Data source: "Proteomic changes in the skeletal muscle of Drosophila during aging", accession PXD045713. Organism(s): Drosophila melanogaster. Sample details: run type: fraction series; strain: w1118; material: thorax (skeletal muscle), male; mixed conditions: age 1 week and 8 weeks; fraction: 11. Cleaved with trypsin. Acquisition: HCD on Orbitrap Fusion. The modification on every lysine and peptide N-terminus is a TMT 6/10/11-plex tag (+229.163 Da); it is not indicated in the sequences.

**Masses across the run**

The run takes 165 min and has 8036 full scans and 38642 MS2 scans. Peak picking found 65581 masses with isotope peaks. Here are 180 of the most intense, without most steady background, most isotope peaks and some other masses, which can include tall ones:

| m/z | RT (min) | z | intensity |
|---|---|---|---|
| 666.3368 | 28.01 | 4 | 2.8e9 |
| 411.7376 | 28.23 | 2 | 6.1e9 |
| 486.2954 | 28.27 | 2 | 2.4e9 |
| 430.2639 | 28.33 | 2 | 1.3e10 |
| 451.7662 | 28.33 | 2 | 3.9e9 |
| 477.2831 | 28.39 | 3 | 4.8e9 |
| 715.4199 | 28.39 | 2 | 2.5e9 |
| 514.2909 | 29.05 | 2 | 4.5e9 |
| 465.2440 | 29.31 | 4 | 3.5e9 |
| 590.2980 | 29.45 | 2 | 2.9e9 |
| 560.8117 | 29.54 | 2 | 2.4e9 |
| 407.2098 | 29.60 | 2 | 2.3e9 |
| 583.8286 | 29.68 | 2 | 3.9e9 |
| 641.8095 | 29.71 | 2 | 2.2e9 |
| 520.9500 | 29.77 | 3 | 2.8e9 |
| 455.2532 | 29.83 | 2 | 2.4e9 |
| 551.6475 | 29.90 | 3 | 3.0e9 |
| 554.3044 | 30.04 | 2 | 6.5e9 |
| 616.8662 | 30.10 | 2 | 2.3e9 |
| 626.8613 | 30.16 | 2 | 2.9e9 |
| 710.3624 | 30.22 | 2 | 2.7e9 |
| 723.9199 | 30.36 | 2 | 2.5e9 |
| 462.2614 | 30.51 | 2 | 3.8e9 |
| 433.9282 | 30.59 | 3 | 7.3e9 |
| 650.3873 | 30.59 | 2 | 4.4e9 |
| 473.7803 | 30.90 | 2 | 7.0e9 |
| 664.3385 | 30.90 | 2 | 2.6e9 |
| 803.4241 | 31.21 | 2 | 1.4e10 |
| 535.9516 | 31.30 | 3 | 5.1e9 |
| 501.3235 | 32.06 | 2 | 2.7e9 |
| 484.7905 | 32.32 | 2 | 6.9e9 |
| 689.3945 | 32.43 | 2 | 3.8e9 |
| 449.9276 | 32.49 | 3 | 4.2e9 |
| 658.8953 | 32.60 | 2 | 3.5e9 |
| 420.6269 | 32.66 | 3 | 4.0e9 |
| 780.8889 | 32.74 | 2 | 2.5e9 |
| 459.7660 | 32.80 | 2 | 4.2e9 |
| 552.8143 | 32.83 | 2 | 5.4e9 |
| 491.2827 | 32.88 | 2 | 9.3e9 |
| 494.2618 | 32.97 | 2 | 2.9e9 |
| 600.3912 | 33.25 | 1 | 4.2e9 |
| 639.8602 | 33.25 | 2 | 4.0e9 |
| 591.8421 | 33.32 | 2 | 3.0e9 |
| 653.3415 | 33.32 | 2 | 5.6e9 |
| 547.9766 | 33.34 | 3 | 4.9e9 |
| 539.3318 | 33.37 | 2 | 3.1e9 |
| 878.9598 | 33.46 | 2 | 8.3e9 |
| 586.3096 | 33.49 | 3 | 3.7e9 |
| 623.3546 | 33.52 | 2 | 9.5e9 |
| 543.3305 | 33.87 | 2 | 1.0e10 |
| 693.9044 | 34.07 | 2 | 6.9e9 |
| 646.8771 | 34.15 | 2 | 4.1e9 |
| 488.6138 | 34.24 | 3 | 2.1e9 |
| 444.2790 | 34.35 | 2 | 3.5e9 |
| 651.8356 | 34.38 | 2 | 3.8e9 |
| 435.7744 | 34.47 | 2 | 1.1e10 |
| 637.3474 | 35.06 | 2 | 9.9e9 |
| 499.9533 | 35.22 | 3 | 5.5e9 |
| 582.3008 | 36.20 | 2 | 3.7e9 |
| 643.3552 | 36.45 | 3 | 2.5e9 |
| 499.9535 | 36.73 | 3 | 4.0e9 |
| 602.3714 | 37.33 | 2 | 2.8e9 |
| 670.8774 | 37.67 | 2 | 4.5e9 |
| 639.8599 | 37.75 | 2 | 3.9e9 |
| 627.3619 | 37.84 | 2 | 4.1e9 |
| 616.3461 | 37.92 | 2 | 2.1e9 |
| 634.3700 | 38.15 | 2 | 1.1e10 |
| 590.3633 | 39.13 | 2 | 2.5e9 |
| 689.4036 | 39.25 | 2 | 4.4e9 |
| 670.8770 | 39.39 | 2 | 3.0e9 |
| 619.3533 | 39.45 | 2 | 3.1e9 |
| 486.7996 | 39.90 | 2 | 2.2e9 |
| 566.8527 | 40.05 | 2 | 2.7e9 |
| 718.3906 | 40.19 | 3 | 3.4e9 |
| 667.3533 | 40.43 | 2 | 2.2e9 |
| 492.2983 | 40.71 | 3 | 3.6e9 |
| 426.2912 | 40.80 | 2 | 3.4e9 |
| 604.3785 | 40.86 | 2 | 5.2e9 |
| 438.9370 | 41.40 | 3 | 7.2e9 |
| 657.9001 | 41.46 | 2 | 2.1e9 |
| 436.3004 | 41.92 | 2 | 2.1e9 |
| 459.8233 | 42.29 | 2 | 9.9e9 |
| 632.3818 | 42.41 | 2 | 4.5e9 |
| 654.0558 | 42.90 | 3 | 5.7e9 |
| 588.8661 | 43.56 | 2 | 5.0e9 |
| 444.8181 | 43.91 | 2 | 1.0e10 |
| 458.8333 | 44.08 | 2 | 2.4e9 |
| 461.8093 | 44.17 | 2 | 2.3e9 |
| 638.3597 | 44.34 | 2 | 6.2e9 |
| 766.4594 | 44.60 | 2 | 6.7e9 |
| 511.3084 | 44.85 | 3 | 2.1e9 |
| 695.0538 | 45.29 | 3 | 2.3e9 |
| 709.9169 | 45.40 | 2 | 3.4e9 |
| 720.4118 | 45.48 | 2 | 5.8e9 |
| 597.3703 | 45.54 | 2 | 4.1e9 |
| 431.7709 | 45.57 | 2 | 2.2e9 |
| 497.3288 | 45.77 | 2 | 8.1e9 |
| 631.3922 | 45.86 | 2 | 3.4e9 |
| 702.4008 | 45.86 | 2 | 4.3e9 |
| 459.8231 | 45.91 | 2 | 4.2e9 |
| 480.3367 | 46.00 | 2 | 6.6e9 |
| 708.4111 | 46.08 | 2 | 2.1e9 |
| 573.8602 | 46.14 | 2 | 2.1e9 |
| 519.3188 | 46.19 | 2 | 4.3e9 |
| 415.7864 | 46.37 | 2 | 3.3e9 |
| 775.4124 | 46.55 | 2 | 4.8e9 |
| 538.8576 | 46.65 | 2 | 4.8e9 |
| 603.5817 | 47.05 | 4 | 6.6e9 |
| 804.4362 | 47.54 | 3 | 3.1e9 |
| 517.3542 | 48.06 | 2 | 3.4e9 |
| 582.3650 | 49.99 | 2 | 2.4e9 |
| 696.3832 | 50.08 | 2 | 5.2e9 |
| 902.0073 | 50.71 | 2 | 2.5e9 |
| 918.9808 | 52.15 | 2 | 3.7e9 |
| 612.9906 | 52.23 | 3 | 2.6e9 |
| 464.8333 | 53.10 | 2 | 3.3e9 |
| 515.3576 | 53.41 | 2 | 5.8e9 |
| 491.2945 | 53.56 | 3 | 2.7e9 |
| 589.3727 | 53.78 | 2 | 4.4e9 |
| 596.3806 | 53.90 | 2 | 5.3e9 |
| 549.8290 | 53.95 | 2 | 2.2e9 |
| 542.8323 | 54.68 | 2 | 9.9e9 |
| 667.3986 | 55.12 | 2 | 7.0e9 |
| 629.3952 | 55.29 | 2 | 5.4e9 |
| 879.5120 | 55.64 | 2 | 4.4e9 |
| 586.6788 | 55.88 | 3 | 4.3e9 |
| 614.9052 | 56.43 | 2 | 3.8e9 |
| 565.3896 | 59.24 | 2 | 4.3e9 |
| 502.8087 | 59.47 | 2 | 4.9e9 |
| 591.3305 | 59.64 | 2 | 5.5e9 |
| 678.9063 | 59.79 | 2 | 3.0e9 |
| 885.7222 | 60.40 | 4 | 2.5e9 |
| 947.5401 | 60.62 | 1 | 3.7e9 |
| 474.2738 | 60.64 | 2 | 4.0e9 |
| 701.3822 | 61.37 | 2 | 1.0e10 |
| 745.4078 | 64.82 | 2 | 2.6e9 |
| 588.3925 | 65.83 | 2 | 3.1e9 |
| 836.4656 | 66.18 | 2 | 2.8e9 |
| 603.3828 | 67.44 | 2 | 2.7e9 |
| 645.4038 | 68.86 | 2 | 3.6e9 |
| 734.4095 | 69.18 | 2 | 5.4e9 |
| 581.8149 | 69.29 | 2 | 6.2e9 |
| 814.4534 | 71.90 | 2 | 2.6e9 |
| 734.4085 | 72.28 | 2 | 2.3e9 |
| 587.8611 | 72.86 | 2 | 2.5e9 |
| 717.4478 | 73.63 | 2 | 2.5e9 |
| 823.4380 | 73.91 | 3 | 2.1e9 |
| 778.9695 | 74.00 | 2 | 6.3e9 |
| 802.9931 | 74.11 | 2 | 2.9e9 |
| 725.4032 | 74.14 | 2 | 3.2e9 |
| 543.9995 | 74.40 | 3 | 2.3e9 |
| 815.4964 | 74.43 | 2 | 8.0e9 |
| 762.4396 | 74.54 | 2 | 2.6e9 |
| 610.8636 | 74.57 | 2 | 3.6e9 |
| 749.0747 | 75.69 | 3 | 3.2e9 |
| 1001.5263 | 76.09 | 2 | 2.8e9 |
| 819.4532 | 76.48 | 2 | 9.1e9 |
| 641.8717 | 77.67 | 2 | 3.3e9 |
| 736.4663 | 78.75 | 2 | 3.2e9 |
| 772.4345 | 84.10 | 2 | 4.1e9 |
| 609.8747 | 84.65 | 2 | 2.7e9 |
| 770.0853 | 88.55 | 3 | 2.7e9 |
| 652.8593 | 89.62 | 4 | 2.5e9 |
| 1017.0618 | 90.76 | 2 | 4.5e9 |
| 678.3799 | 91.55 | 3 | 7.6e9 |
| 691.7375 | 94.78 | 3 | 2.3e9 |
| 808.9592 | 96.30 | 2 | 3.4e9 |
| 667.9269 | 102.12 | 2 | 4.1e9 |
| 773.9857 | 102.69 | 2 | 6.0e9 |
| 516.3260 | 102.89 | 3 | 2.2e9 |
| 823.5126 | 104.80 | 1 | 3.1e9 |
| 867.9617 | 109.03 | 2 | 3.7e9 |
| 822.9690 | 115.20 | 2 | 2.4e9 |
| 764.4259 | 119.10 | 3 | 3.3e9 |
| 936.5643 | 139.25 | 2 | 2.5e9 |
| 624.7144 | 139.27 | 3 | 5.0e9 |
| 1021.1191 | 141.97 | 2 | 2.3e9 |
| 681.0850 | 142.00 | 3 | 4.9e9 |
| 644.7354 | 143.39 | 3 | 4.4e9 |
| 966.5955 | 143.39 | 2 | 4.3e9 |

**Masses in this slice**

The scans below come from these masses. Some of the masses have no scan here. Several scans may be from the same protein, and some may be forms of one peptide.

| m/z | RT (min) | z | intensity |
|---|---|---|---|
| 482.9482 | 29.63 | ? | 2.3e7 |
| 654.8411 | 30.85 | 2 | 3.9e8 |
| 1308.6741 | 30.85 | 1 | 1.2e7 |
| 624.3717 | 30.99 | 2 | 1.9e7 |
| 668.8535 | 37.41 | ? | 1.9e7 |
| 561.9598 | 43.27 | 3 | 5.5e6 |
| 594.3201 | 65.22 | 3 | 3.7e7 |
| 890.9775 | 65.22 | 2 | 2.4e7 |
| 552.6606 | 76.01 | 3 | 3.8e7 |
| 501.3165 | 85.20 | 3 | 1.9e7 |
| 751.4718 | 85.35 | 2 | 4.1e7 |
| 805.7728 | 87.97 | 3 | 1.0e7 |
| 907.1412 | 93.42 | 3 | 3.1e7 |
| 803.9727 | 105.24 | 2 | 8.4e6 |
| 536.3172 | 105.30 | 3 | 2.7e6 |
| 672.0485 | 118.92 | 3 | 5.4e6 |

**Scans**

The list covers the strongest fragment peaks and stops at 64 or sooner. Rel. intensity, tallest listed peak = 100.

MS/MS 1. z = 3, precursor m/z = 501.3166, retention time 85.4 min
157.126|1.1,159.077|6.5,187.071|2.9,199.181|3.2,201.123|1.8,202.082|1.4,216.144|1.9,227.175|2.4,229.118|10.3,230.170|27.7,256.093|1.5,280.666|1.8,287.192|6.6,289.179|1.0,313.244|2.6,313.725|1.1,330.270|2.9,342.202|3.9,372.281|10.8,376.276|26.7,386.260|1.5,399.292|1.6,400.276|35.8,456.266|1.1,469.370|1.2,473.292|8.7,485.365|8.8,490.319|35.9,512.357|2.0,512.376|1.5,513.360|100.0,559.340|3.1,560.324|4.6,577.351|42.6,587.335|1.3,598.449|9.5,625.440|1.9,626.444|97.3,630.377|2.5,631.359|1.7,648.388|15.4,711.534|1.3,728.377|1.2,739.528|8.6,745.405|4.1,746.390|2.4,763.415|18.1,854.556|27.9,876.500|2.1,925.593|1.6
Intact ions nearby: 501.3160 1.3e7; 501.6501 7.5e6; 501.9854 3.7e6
Possible identities: {"GILLLDASNK": "99%"}
Protein: ER membrane protein complex subunit 1 (EMC1, Q9VHY6)
Assignments: int AS (159.077) | int DA (187.071) | int IL-CO (199.181) | int LD-CO (201.123) | int SN (202.082) | int IL (227.175) | int LD (229.118) | intact tag (230.170) | y3-NH3^2 (280.666) | b1 (287.192) | y3^2 (289.179) | int LLD (342.202) | a2 (372.281) | y1 (376.276) | b2 (400.276) | y2-NH3 (473.292) | a3 (485.365) | y2 (490.319) | b3 (513.360) | y3-H2O (559.340) | y3-NH3 (560.324) | y3 (577.351) | a4 (598.449) | b4 (626.444) | y4-H2O (630.377) | y4-NH3 (631.359) | y4 (648.388) | a5 (711.534) | b5 (739.528) | y5-H2O (745.405) | y5-NH3 (746.390) | y5 (763.415) | b6 (854.556) | y6 (876.500) | b7 (925.593)

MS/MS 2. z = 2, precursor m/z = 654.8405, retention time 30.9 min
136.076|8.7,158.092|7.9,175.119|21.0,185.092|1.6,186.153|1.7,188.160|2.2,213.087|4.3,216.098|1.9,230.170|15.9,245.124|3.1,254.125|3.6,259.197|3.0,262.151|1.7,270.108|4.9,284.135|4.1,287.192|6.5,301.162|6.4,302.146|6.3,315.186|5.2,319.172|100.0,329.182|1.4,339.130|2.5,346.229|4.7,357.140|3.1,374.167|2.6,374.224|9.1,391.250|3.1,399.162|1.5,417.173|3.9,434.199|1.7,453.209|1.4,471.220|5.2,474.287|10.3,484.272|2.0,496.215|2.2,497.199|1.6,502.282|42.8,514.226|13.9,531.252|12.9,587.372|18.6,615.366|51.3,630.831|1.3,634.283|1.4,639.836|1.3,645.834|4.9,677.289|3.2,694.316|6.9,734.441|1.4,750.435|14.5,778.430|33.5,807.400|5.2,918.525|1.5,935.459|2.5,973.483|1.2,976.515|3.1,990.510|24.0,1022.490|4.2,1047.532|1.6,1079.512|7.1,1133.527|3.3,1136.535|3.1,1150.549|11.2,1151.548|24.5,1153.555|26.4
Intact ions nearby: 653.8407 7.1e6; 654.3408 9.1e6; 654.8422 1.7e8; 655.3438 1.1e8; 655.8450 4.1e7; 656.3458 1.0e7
Possible identities: {"GSQLYPDGSR": "99%"}
Protein: Aldehyde oxidase 1 (AOX1, Q9VF53)
Assignments: immonium Y (136.076) | y1-NH3 (158.092) | y1 (175.119) | int PD-CO (185.092) | int PD (213.087) | int SQ (216.098) | intact tag (230.170) | y2-NH3 (245.124) | a1 (259.197) | y2 (262.151) | int PDG (270.108) | b1 (287.192) | y3-H2O (301.162) | y3-NH3 (302.146) | y3 (319.172) | int SQL (329.182) | a2 (346.229) | int PDGS (357.140) | b2 (374.224) | y4-NH3 (417.173) | y4 (434.199) | a3 (474.287) | b3-H2O (484.272) | b3 (502.282) | y5-NH3 (514.226) | y5 (531.252) | a4 (587.372) | b4 (615.366) | parent-H2O^2 (645.834) | y6-NH3 (677.289) | y6 (694.316) | a5 (750.435) | b5 (778.430) | y7 (807.400) | y8 (935.459) | b7-NH3 (973.483) | b7 (990.510) | y9 (1022.490) | b8 (1047.532)

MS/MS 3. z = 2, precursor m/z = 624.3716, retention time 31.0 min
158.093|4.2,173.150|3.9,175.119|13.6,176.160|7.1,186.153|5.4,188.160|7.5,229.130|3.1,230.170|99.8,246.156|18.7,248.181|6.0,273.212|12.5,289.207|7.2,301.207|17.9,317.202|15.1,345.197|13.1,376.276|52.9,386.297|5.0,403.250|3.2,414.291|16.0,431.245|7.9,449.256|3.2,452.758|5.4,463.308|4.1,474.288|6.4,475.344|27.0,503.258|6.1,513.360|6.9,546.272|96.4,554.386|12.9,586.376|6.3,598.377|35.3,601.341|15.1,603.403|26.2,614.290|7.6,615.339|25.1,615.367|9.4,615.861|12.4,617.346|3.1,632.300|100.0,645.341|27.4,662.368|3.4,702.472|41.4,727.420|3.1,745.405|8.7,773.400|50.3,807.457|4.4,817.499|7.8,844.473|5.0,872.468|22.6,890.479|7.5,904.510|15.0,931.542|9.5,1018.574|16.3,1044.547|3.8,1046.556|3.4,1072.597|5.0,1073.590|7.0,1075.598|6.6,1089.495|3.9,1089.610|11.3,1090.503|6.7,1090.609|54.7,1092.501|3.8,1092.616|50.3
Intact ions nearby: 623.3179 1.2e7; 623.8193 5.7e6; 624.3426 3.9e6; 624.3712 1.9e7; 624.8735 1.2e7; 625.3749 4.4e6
Possible identities: {"SNDVQVK": "99%"}
Protein: Aldehyde oxidase 1 (AOX1, Q9VF53)
Assignments: intact tag (230.170) | a1 (289.207) | b1 (317.202) | y1 (376.276) | a2 (403.250) | b2 (431.245) | y2 (475.344) | b3 (546.272) | y3-NH3 (586.376) | y3 (603.403) | parent-H2O^2 (615.367) | parent-NH3^2 (615.861) | a4 (617.346) | b4 (645.341) | y4 (702.472) | a5 (745.405) | b5 (773.400) | y5 (817.499) | a6 (844.473) | b6 (872.468) | y6 (931.542)

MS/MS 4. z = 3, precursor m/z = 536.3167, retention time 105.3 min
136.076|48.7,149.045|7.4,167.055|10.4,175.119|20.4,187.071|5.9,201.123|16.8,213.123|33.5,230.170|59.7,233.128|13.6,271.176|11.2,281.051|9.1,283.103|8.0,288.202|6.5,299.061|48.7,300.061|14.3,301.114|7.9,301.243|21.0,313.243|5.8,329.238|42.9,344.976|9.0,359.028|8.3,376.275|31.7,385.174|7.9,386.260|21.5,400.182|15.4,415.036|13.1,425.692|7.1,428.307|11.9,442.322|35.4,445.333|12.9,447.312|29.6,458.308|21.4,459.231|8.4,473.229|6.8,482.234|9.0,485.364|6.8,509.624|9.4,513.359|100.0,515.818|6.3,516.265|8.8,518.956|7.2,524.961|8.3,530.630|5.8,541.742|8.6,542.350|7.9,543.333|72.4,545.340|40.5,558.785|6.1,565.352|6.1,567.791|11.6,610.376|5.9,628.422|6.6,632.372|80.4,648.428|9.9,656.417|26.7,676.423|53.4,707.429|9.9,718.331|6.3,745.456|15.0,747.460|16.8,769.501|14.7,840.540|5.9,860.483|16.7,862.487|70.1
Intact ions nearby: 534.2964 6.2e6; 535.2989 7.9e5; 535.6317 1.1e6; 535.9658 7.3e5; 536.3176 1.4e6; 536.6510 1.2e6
Possible identities: {"VLAYADLSSGILR": "99%"}
Protein: ER membrane protein complex subunit 1 (EMC1, Q9VHY6)
Assignments: immonium Y (136.076) | y1 (175.119) | int AD (187.071) | int LS (201.123) | intact tag (230.170) | y2-NH3 (271.176) | y2 (288.202) | a1 (301.243) | b1 (329.238) | b2 (442.322) | y4 (458.308) | a3 (485.364) | b3 (513.359) | y5 (545.340) | y6 (632.372) | a4 (648.428) | b4 (676.423) | y7 (745.456) | b5 (747.460) | y8 (860.483) | b6 (862.487)

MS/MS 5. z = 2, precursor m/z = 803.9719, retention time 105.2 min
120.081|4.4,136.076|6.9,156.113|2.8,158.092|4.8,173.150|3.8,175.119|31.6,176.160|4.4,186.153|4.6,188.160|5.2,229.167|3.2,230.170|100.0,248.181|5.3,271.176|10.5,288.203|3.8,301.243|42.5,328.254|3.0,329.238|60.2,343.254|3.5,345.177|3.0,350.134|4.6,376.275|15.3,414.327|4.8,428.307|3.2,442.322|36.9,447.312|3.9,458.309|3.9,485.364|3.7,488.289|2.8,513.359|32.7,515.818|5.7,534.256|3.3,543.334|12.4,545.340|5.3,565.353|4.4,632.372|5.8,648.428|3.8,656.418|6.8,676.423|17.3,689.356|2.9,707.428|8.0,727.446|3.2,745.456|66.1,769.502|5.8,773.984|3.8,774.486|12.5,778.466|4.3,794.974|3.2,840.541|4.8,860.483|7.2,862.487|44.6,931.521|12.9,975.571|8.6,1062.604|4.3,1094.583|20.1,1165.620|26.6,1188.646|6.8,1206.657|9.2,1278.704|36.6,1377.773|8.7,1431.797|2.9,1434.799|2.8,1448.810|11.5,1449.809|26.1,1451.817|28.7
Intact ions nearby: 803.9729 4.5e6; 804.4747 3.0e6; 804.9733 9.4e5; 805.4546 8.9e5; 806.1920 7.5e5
Same neutral mass as scan 4, at another charge and at about the same time. Shared peaks include that scan's b6, y1, y2, y4, y5, y6, y7 and y8.
Possible identities: {"VLAYADLSSGILR": "99%"}
Protein: ER membrane protein complex subunit 1 (EMC1, Q9VHY6)
Assignments: immonium Y (136.076) | y1-NH3 (158.092) | y1 (175.119) | intact tag (230.170) | y2-NH3 (271.176) | y2 (288.203) | a1 (301.243) | b1 (329.238) | int LSSG (345.177) | int YAD (350.134) | a2 (414.327) | b2 (442.322) | y4 (458.309) | a3 (485.364) | b3 (513.359) | y5 (545.340) | y6 (632.372) | a4 (648.428) | b4 (676.423) | y7-H2O (727.446) | y7 (745.456) | parent-H2O^2 (794.974) | y8 (860.483) | b6 (862.487) | y9 (931.521) | b7 (975.571) | b8 (1062.604) | y10 (1094.583) | y11 (1165.620) | b10-H2O (1188.646) | b10 (1206.657) | y12 (1278.704)

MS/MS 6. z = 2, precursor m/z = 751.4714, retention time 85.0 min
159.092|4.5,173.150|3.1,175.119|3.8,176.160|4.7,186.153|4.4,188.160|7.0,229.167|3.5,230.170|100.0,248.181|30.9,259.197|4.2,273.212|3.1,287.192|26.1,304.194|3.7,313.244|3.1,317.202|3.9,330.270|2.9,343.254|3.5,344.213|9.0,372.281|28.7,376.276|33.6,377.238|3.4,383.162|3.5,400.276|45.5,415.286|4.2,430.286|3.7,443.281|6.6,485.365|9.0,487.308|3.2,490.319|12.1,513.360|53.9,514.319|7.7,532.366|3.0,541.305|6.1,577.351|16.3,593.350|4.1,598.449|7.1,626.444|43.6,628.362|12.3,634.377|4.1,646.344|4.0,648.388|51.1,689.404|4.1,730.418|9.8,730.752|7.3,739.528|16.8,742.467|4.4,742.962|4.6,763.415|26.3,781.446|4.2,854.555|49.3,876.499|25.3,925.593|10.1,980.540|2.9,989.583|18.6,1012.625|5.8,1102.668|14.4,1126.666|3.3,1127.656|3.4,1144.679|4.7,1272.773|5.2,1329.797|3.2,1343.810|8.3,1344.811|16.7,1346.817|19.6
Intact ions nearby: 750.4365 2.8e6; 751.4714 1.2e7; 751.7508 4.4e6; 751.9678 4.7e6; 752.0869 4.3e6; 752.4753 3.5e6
Same neutral mass as scan 1, in a different charge state and at about the same time. Recurring here: that scan's b6, b7, y1, y2, y3, y4, y5 and y6.
Possible identities: {"GILLLDASNK": "99%"}
Protein: ER membrane protein complex subunit 1 (EMC1, Q9VHY6)
Assignments: intact tag (230.170) | a1 (259.197) | b1 (287.192) | a2 (372.281) | y1 (376.276) | b2 (400.276) | a3 (485.365) | y2 (490.319) | b3 (513.360) | y3 (577.351) | a4 (598.449) | b4 (626.444) | y4 (648.388) | b5 (739.528) | parent-H2O^2 (742.467) | parent-NH3^2 (742.962) | y5 (763.415) | b6 (854.555) | y6 (876.499) | b7 (925.593) | y7 (989.583) | b8 (1012.625) | y8 (1102.668) | b9 (1126.666)

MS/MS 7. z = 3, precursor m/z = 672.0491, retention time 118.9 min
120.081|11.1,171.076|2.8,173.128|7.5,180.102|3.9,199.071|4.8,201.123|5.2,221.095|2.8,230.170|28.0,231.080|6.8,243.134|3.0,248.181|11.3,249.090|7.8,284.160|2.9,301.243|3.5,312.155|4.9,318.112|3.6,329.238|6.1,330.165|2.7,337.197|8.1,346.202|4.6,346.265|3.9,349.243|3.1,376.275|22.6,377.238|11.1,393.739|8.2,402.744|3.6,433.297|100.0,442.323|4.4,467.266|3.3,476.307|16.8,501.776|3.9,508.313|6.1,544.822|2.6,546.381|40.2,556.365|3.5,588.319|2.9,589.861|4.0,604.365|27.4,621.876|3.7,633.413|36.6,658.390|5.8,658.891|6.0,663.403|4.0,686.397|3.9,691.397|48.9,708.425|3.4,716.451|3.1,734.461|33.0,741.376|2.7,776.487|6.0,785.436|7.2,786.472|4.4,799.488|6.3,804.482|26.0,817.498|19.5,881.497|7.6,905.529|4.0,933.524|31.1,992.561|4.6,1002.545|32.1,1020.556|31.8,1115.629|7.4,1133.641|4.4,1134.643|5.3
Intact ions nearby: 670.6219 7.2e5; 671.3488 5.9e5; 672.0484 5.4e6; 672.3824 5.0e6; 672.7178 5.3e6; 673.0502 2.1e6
Possible identities: {"FVQSLESIM(ox)TSLGK": "99%"}
Protein: Aldehyde oxidase 1 (AOX1, Q9VF53)
Assignments: immonium F (120.081) | int SL-CO (173.128) | int SL (201.123) | int M(ox)T-CO (221.095) | intact tag (230.170) | int M(ox)T-H2O (231.080) | int LE (243.134) | int M(ox)T (249.090) | int SLE-H2O (312.155) | int SLE (330.165) | a1 (349.243) | y1 (376.275) | b1 (377.238) | y2 (433.297) | b2 (476.307) | y3 (546.381) | b3 (604.365) | y4 (633.413) | a4 (663.403) | b4 (691.397) | y5-H2O (716.451) | y5 (734.461) | a5 (776.487) | b5-H2O (786.472) | b5 (804.482) | y6-CH4SO (817.498) | y6 (881.497) | a6 (905.529) | b6 (933.524) | a7 (992.561) | b7-H2O (1002.545) | b7 (1020.556) | b8-H2O (1115.629) | b8 (1133.641) | b8 M+1 (1134.643)

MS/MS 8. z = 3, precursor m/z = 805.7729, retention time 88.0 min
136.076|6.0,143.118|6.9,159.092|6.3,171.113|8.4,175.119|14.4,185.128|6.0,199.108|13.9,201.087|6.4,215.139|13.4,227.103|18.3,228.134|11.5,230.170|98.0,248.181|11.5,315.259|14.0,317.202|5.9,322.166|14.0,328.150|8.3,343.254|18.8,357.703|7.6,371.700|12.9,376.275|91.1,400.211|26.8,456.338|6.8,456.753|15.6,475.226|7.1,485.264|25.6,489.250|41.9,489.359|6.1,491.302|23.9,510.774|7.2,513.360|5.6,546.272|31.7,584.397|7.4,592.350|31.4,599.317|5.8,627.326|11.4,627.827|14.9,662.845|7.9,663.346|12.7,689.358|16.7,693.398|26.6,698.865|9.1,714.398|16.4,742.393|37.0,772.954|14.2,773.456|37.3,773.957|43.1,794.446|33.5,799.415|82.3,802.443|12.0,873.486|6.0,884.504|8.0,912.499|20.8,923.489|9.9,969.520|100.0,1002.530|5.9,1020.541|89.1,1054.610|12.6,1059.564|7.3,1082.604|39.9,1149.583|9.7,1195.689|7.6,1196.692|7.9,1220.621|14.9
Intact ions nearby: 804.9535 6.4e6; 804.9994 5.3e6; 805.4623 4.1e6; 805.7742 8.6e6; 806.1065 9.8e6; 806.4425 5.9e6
Possible identities: {"SGDGPVGLGLIAEPETTTDK": "99%"}
Protein: Fife, isoform D (Fife, M9PE32)
Assignments: int GL-CO (143.118) | int GL (171.113) | int IA (185.128) | int EP-CO (199.108) | int AE (201.087) | int EP (227.103) | int GLG (228.134) | intact tag (230.170) | b1 (317.202) | int PET (328.150) | y1 (376.275) | b3 (489.250) | y2 (491.302) | y7^2 (510.774) | b4 (546.272) | y3 (592.350) | y4 (693.398) | a6 (714.398) | b6 (742.393) | y5 (794.446) | b7 (799.415) | a8 (884.504) | b8 (912.499) | y6 (923.489) | b9 (969.520) | y7-H2O (1002.530) | y7 (1020.541) | a10 (1054.610) | b10 (1082.604) | y8 (1149.583) | b11 (1195.689) | b11 M+1 (1196.692) | y9 (1220.621)

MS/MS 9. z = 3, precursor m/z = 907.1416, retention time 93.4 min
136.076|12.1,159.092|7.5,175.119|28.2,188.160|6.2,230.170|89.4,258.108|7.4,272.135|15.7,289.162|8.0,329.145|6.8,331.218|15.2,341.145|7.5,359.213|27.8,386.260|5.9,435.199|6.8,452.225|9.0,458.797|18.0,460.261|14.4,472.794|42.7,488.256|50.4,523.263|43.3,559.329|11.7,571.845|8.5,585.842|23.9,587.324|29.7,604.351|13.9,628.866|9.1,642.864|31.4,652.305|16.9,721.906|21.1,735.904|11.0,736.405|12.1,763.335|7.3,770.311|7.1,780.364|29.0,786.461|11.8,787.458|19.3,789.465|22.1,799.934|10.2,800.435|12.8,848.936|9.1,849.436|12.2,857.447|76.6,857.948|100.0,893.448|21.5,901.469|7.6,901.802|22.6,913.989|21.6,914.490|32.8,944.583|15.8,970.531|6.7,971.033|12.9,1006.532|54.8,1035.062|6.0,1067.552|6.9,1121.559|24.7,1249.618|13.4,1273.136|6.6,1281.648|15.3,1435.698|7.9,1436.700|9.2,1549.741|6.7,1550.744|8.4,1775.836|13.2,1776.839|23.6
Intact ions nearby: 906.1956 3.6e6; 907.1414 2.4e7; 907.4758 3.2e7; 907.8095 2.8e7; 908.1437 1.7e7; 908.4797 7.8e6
Possible identities: {"EEVKPENWQDLIQEAYNR": "99%"}
Protein: Aldehyde oxidase 1 (AOX1, Q9VF53)
Assignments: immonium Y (136.076) | immonium W (159.092) | y1 (175.119) | intact tag (230.170) | int QE (258.108) | y2-NH3 (272.135) | y2 (289.162) | int QEA (329.145) | a1 (331.218) | int PEN (341.145) | b1 (359.213) | y3-NH3 (435.199) | y3 (452.225) | a2 (460.261) | b4^2 (472.794) | b2 (488.256) | y4 (523.263) | a3 (559.329) | b6^2 (585.842) | b3 (587.324) | b7^2 (642.864) | y5 (652.305) | b8^2 (735.904) | b8^2 M+1 (736.405) | y6-NH3 (763.335) | int PENWQD (770.311) | y6 (780.364) | b9^2 (799.934) | b9^2 M+1 (800.435) | b10-NH3^2 (848.936) | b10-NH3^2 M+1 (849.436) | b10^2 (857.447) | b10^2 M+1 (857.948) | y7 (893.448) | parent-NH3^3 (901.469) | parent-NH3^3 M+1 (901.802) | b11^2 (913.989) | b11^2 M+1 (914.490) | b4 (944.583) | b12^2 (970.531) | b12^2 M+1 (971.033) | y8 (1006.532) | y9 (1121.559) | y10 (1249.618) | y11 (1435.698) | y11 M+1 (1436.700) | y12 (1549.741) | y12 M+1 (1550.744) | y14 (1775.836) | y14 M+1 (1776.839)

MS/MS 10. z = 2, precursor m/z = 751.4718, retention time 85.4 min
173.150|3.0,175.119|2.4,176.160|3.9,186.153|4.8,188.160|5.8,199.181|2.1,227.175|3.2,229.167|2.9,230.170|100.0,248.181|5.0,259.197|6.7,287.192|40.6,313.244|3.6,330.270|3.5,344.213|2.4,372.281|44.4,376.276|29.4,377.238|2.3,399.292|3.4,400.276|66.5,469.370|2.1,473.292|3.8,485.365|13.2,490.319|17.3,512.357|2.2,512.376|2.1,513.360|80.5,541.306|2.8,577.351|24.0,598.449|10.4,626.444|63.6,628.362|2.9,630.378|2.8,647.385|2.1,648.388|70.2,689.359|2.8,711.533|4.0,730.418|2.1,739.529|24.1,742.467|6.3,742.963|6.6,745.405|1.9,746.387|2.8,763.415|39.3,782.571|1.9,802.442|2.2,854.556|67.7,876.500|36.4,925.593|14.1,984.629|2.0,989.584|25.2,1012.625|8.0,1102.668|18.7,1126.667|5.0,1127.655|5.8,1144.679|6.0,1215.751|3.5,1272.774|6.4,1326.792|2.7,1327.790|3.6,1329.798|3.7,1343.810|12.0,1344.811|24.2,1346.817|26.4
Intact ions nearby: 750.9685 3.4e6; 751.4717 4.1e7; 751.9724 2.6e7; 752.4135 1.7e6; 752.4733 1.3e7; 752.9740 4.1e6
Same precursor as scan 6 and at about the same time. Shared peaks include scan 6's y1, y2, y3, y4, y5, y6, y7 and y8.
Possible identities: {"GILLLDASNK": "99%"}
Protein: ER membrane protein complex subunit 1 (EMC1, Q9VHY6)
Assignments: int IL-CO (199.181) | int IL (227.175) | intact tag (230.170) | a1 (259.197) | b1 (287.192) | a2 (372.281) | y1 (376.276) | b2 (400.276) | y2-NH3 (473.292) | a3 (485.365) | y2 (490.319) | b3 (513.360) | y3 (577.351) | a4 (598.449) | b4 (626.444) | y4-H2O (630.378) | y4 (648.388) | a5 (711.533) | b5 (739.529) | parent-H2O^2 (742.467) | parent-NH3^2 (742.963) | y5-H2O (745.405) | y5-NH3 (746.387) | y5 (763.415) | b6 (854.556) | y6 (876.500) | b7 (925.593) | a8 (984.629) | y7 (989.584) | b8 (1012.625) | y8 (1102.668) | b9 (1126.667) | y9 (1215.751)

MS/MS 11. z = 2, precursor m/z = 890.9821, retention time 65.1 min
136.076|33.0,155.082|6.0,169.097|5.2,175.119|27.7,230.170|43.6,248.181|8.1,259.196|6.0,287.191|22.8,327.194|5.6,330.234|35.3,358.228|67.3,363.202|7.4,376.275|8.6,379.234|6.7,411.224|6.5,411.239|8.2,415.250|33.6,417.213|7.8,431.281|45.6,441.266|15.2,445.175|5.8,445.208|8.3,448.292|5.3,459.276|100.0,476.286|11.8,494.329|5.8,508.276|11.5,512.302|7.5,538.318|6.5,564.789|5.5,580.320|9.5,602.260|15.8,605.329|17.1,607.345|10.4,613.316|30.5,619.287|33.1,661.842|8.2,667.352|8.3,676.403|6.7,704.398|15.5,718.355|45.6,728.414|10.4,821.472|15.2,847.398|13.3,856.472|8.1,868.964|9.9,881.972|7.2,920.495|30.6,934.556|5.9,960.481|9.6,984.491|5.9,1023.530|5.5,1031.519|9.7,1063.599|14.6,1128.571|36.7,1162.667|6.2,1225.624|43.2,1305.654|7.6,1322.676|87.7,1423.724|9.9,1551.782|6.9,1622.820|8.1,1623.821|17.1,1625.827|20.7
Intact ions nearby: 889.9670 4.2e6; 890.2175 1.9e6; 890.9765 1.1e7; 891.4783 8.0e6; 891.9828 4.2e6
Possible identities: {"GATPPPAIEVPSMER": "90%"}
Protein: 5'-deoxynucleotidase HDDC2 (CG11050, Q8IGQ9)
Assignments: int PA (169.097) | y1 (175.119) | intact tag (230.170) | a1 (259.196) | b1 (287.191) | a2 (330.234) | b2 (358.228) | int PPPA (363.202) | int PPAI (379.234) | int PAIE (411.224) | a3 (431.281) | b3-H2O (441.266) | int PSME (445.175) | b3 (459.276) | int PPPAI (476.286) | int PPAIE (508.276) | b4-H2O (538.318) | y10^2 (564.789) | y5-NH3 (602.260) | int PPPAIE (605.329) | int PPAIEV (607.345) | y11^2 (613.316) | y5 (619.287) | y12^2 (661.842) | y6 (718.355) | b7 (821.472) | y7 (847.398) | parent-H2O^2 (881.972) | b8 (934.556) | y8 (960.481) | y9 (1031.519) | b9 (1063.599) | y10 (1128.571) | b10 (1162.667) | y11 (1225.624) | y12-NH3 (1305.654) | y12 (1322.676) | y13 (1423.724)

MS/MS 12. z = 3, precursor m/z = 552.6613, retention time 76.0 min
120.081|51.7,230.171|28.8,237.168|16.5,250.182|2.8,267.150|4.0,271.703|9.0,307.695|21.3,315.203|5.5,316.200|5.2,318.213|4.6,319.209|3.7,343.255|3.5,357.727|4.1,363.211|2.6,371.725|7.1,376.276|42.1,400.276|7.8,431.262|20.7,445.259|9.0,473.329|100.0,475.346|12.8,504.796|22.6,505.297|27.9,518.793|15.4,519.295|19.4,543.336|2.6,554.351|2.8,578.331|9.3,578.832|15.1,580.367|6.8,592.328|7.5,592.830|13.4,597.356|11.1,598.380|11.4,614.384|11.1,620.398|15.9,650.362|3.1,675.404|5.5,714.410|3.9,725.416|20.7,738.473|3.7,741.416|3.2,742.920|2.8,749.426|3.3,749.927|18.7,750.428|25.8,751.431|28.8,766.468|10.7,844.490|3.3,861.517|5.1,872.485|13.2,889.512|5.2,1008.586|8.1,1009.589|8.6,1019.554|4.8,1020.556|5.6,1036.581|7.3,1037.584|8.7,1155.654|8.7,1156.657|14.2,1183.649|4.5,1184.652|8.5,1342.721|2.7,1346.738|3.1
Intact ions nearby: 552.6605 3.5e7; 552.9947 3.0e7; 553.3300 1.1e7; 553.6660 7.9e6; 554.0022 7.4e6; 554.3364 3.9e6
Possible identities: {"IRDQFFFPK": "99%"}
Protein: Aldehyde oxidase 1 (AOX1, Q9VF53)
Assignments: immonium F (120.081) | intact tag (230.171) | y2^2 (237.168) | b2^2 (250.182) | b3^2 (307.695) | b1 (343.255) | b4-NH3^2 (363.211) | b4^2 (371.725) | y1 (376.276) | b5^2 (445.259) | y2 (473.329) | b6^2 (518.793) | b6^2 M+1 (519.295) | b7^2 (592.328) | b3-NH3 (597.356) | b3 (614.384) | y3 (620.398) | b4-NH3 (725.416) | a5 (861.517) | b5-NH3 (872.485) | b5 (889.512) | a6 (1008.586) | a6 M+1 (1009.589) | b6-NH3 (1019.554) | b6-NH3 M+1 (1020.556) | b6 (1036.581) | b6 M+1 (1037.584) | a7 (1155.654) | b7 (1183.649)

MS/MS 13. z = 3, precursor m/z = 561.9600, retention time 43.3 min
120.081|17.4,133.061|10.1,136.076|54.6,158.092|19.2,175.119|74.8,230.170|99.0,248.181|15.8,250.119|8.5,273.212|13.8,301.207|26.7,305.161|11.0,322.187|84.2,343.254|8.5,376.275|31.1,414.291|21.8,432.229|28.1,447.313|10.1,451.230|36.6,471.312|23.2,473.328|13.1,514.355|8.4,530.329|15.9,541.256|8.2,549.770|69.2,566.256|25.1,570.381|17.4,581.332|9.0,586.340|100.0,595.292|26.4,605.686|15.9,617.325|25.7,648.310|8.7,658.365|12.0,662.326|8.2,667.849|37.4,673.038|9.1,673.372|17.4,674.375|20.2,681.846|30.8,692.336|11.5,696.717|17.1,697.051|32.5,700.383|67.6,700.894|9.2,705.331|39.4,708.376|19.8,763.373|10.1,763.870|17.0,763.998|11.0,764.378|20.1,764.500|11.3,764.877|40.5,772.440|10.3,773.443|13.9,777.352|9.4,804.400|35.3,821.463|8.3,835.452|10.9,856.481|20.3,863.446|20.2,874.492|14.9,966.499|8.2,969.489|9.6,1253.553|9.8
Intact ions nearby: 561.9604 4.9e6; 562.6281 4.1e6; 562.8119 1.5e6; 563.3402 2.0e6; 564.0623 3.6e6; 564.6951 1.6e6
Possible identities: {"ALGDNYVRDEFR": "99%"}
Protein: Succinate dehydrogenase assembly factor 3, mitochondrial (Sdhaf3, Q8SZ16)
Assignments: immonium F (120.081) | immonium Y (136.076) | y1-NH3 (158.092) | y1 (175.119) | intact tag (230.170) | a1 (273.212) | b1 (301.207) | y2-NH3 (305.161) | y2 (322.187) | b2 (414.291) | y3 (451.230) | b3 (471.312) | y8-NH3^2 (541.256) | y8^2 (549.770) | y4 (566.256) | b4 (586.340) | b9^2 (617.325) | b10^2 (681.846) | y11^2 (692.336) | b5 (700.383) | y5-NH3 (705.331) | y6-NH3 (804.400) | a6 (835.452) | b6 (863.446) | y10-NH3 (1253.553)
Probably mixed in: YSDILER [z=2] - y4 (530.329) | b3 (595.292) | b4 (708.376) | b5 (821.463)

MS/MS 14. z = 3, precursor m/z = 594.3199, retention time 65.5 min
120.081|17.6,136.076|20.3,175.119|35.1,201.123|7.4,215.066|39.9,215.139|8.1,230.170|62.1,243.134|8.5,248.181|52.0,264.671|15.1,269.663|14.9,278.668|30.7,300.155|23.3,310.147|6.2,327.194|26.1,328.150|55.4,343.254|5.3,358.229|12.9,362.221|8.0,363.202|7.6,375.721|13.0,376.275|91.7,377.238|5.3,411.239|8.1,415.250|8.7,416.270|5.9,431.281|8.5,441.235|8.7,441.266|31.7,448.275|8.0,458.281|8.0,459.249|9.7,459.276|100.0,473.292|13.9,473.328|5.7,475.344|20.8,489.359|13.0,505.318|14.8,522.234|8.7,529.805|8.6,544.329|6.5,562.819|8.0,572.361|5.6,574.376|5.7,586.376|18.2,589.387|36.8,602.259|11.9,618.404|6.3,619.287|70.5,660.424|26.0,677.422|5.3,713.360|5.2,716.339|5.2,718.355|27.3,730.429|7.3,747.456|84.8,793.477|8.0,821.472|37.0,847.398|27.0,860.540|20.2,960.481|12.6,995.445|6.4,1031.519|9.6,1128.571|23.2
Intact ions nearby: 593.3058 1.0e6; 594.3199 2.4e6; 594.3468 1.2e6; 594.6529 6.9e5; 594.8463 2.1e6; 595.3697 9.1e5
The same neutral mass as scan 11, at another charge and at about the same time. Recurring here: that scan's b7, y1, y5, y6, y7, y8, y9 and y10.
Possible identities: {"GATPPPAIEVPSMER": "99%"}
Protein: 5'-deoxynucleotidase HDDC2 (CG11050, Q8IGQ9)
Assignments: y1 (175.119) | intact tag (230.170) | y5^2 (310.147) | b2 (358.229) | int PPPA (363.202) | a3 (431.281) | b3-H2O (441.266) | b3 (459.276) | y4 (522.234) | y5-NH3 (602.259) | y5 (619.287) | y6 (718.355) | a7 (793.477) | b7 (821.472) | y7 (847.398) | y8 (960.481) | y9 (1031.519) | y10 (1128.571)

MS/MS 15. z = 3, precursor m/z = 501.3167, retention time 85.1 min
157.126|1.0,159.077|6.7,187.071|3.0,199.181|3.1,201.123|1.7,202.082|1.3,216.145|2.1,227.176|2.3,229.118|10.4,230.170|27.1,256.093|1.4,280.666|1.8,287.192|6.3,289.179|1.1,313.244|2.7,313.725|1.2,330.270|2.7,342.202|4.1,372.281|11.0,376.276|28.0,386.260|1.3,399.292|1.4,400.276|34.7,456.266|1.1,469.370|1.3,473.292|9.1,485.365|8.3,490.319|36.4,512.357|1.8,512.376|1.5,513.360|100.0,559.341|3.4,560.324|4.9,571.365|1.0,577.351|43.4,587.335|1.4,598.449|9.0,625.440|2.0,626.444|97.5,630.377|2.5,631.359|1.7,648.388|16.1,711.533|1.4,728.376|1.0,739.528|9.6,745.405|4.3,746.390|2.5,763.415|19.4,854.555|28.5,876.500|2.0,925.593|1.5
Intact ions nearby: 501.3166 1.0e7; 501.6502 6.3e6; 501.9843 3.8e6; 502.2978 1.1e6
The same neutral mass as scan 6, at another charge and at about the same time. The peaks in common include scan 6's b6, b7, y1, y2, y3, y4, y5 and y6.
Possible identities: {"GILLLDASNK": "99%"}
Protein: ER membrane protein complex subunit 1 (EMC1, Q9VHY6)
Assignments: int AS (159.077) | int DA (187.071) | int IL-CO (199.181) | int LD-CO (201.123) | int SN (202.082) | int IL (227.176) | int LD (229.118) | intact tag (230.170) | y3-NH3^2 (280.666) | b1 (287.192) | y3^2 (289.179) | int LLD (342.202) | a2 (372.281) | y1 (376.276) | b2 (400.276) | y2-NH3 (473.292) | a3 (485.365) | y2 (490.319) | b3 (513.360) | y3-H2O (559.341) | y3-NH3 (560.324) | y3 (577.351) | a4 (598.449) | b4 (626.444) | y4-H2O (630.377) | y4-NH3 (631.359) | y4 (648.388) | a5 (711.533) | b5 (739.528) | y5-H2O (745.405) | y5-NH3 (746.390) | y5 (763.415) | b6 (854.555) | y6 (876.500) | b7 (925.593)

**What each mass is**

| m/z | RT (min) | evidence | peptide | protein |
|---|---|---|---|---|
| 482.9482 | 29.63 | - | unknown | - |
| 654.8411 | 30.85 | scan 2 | GSQLYPDGSR | AOX1 |
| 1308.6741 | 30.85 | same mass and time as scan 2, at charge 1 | GSQLYPDGSR | AOX1 |
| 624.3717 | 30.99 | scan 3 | SNDVQVK | AOX1 |
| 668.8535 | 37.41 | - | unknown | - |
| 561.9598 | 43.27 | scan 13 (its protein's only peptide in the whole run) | ALGDNYVRDEFR | Sdhaf3 (rests on one peptide) |
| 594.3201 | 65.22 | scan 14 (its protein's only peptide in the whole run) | GATPPPAIEVPSMER | 5'-deoxynucleotidase HDDC2 (Q8IGQ9) (rests on one peptide) |
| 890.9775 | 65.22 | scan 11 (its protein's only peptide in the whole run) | GATPPPAIEVPSMER | 5'-deoxynucleotidase HDDC2 (Q8IGQ9) (rests on one peptide) |
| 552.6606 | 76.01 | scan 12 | IRDQFFFPK | AOX1 |
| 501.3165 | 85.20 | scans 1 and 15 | GILLLDASNK | EMC1 |
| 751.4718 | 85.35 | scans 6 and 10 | GILLLDASNK | EMC1 |
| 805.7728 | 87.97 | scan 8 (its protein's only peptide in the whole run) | SGDGPVGLGLIAEPETTTDK | Fife (rests on one peptide) |
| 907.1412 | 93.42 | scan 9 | EEVKPENWQDLIQEAYNR | AOX1 |
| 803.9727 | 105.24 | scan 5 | VLAYADLSSGILR | EMC1 |
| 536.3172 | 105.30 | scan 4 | VLAYADLSSGILR | EMC1 |
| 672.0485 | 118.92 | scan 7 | FVQSLESIM(ox)TSLGK | AOX1 |

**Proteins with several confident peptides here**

- Scans 1, 4, 5, 6, 10 and 15: 2 peptides of ER membrane protein complex subunit 1 (EMC1, Q9VHY6). These scans cover residues 286-298 and 563-572 of its 915 residues.
- Scans 2, 3, 7, 9 and 12: 5 peptides of Aldehyde oxidase 1 (AOX1, Q9VF53). These scans cover residues 204-213, 618-626, 766-772, 807-820 and 1072-1089 of its 1273 residues.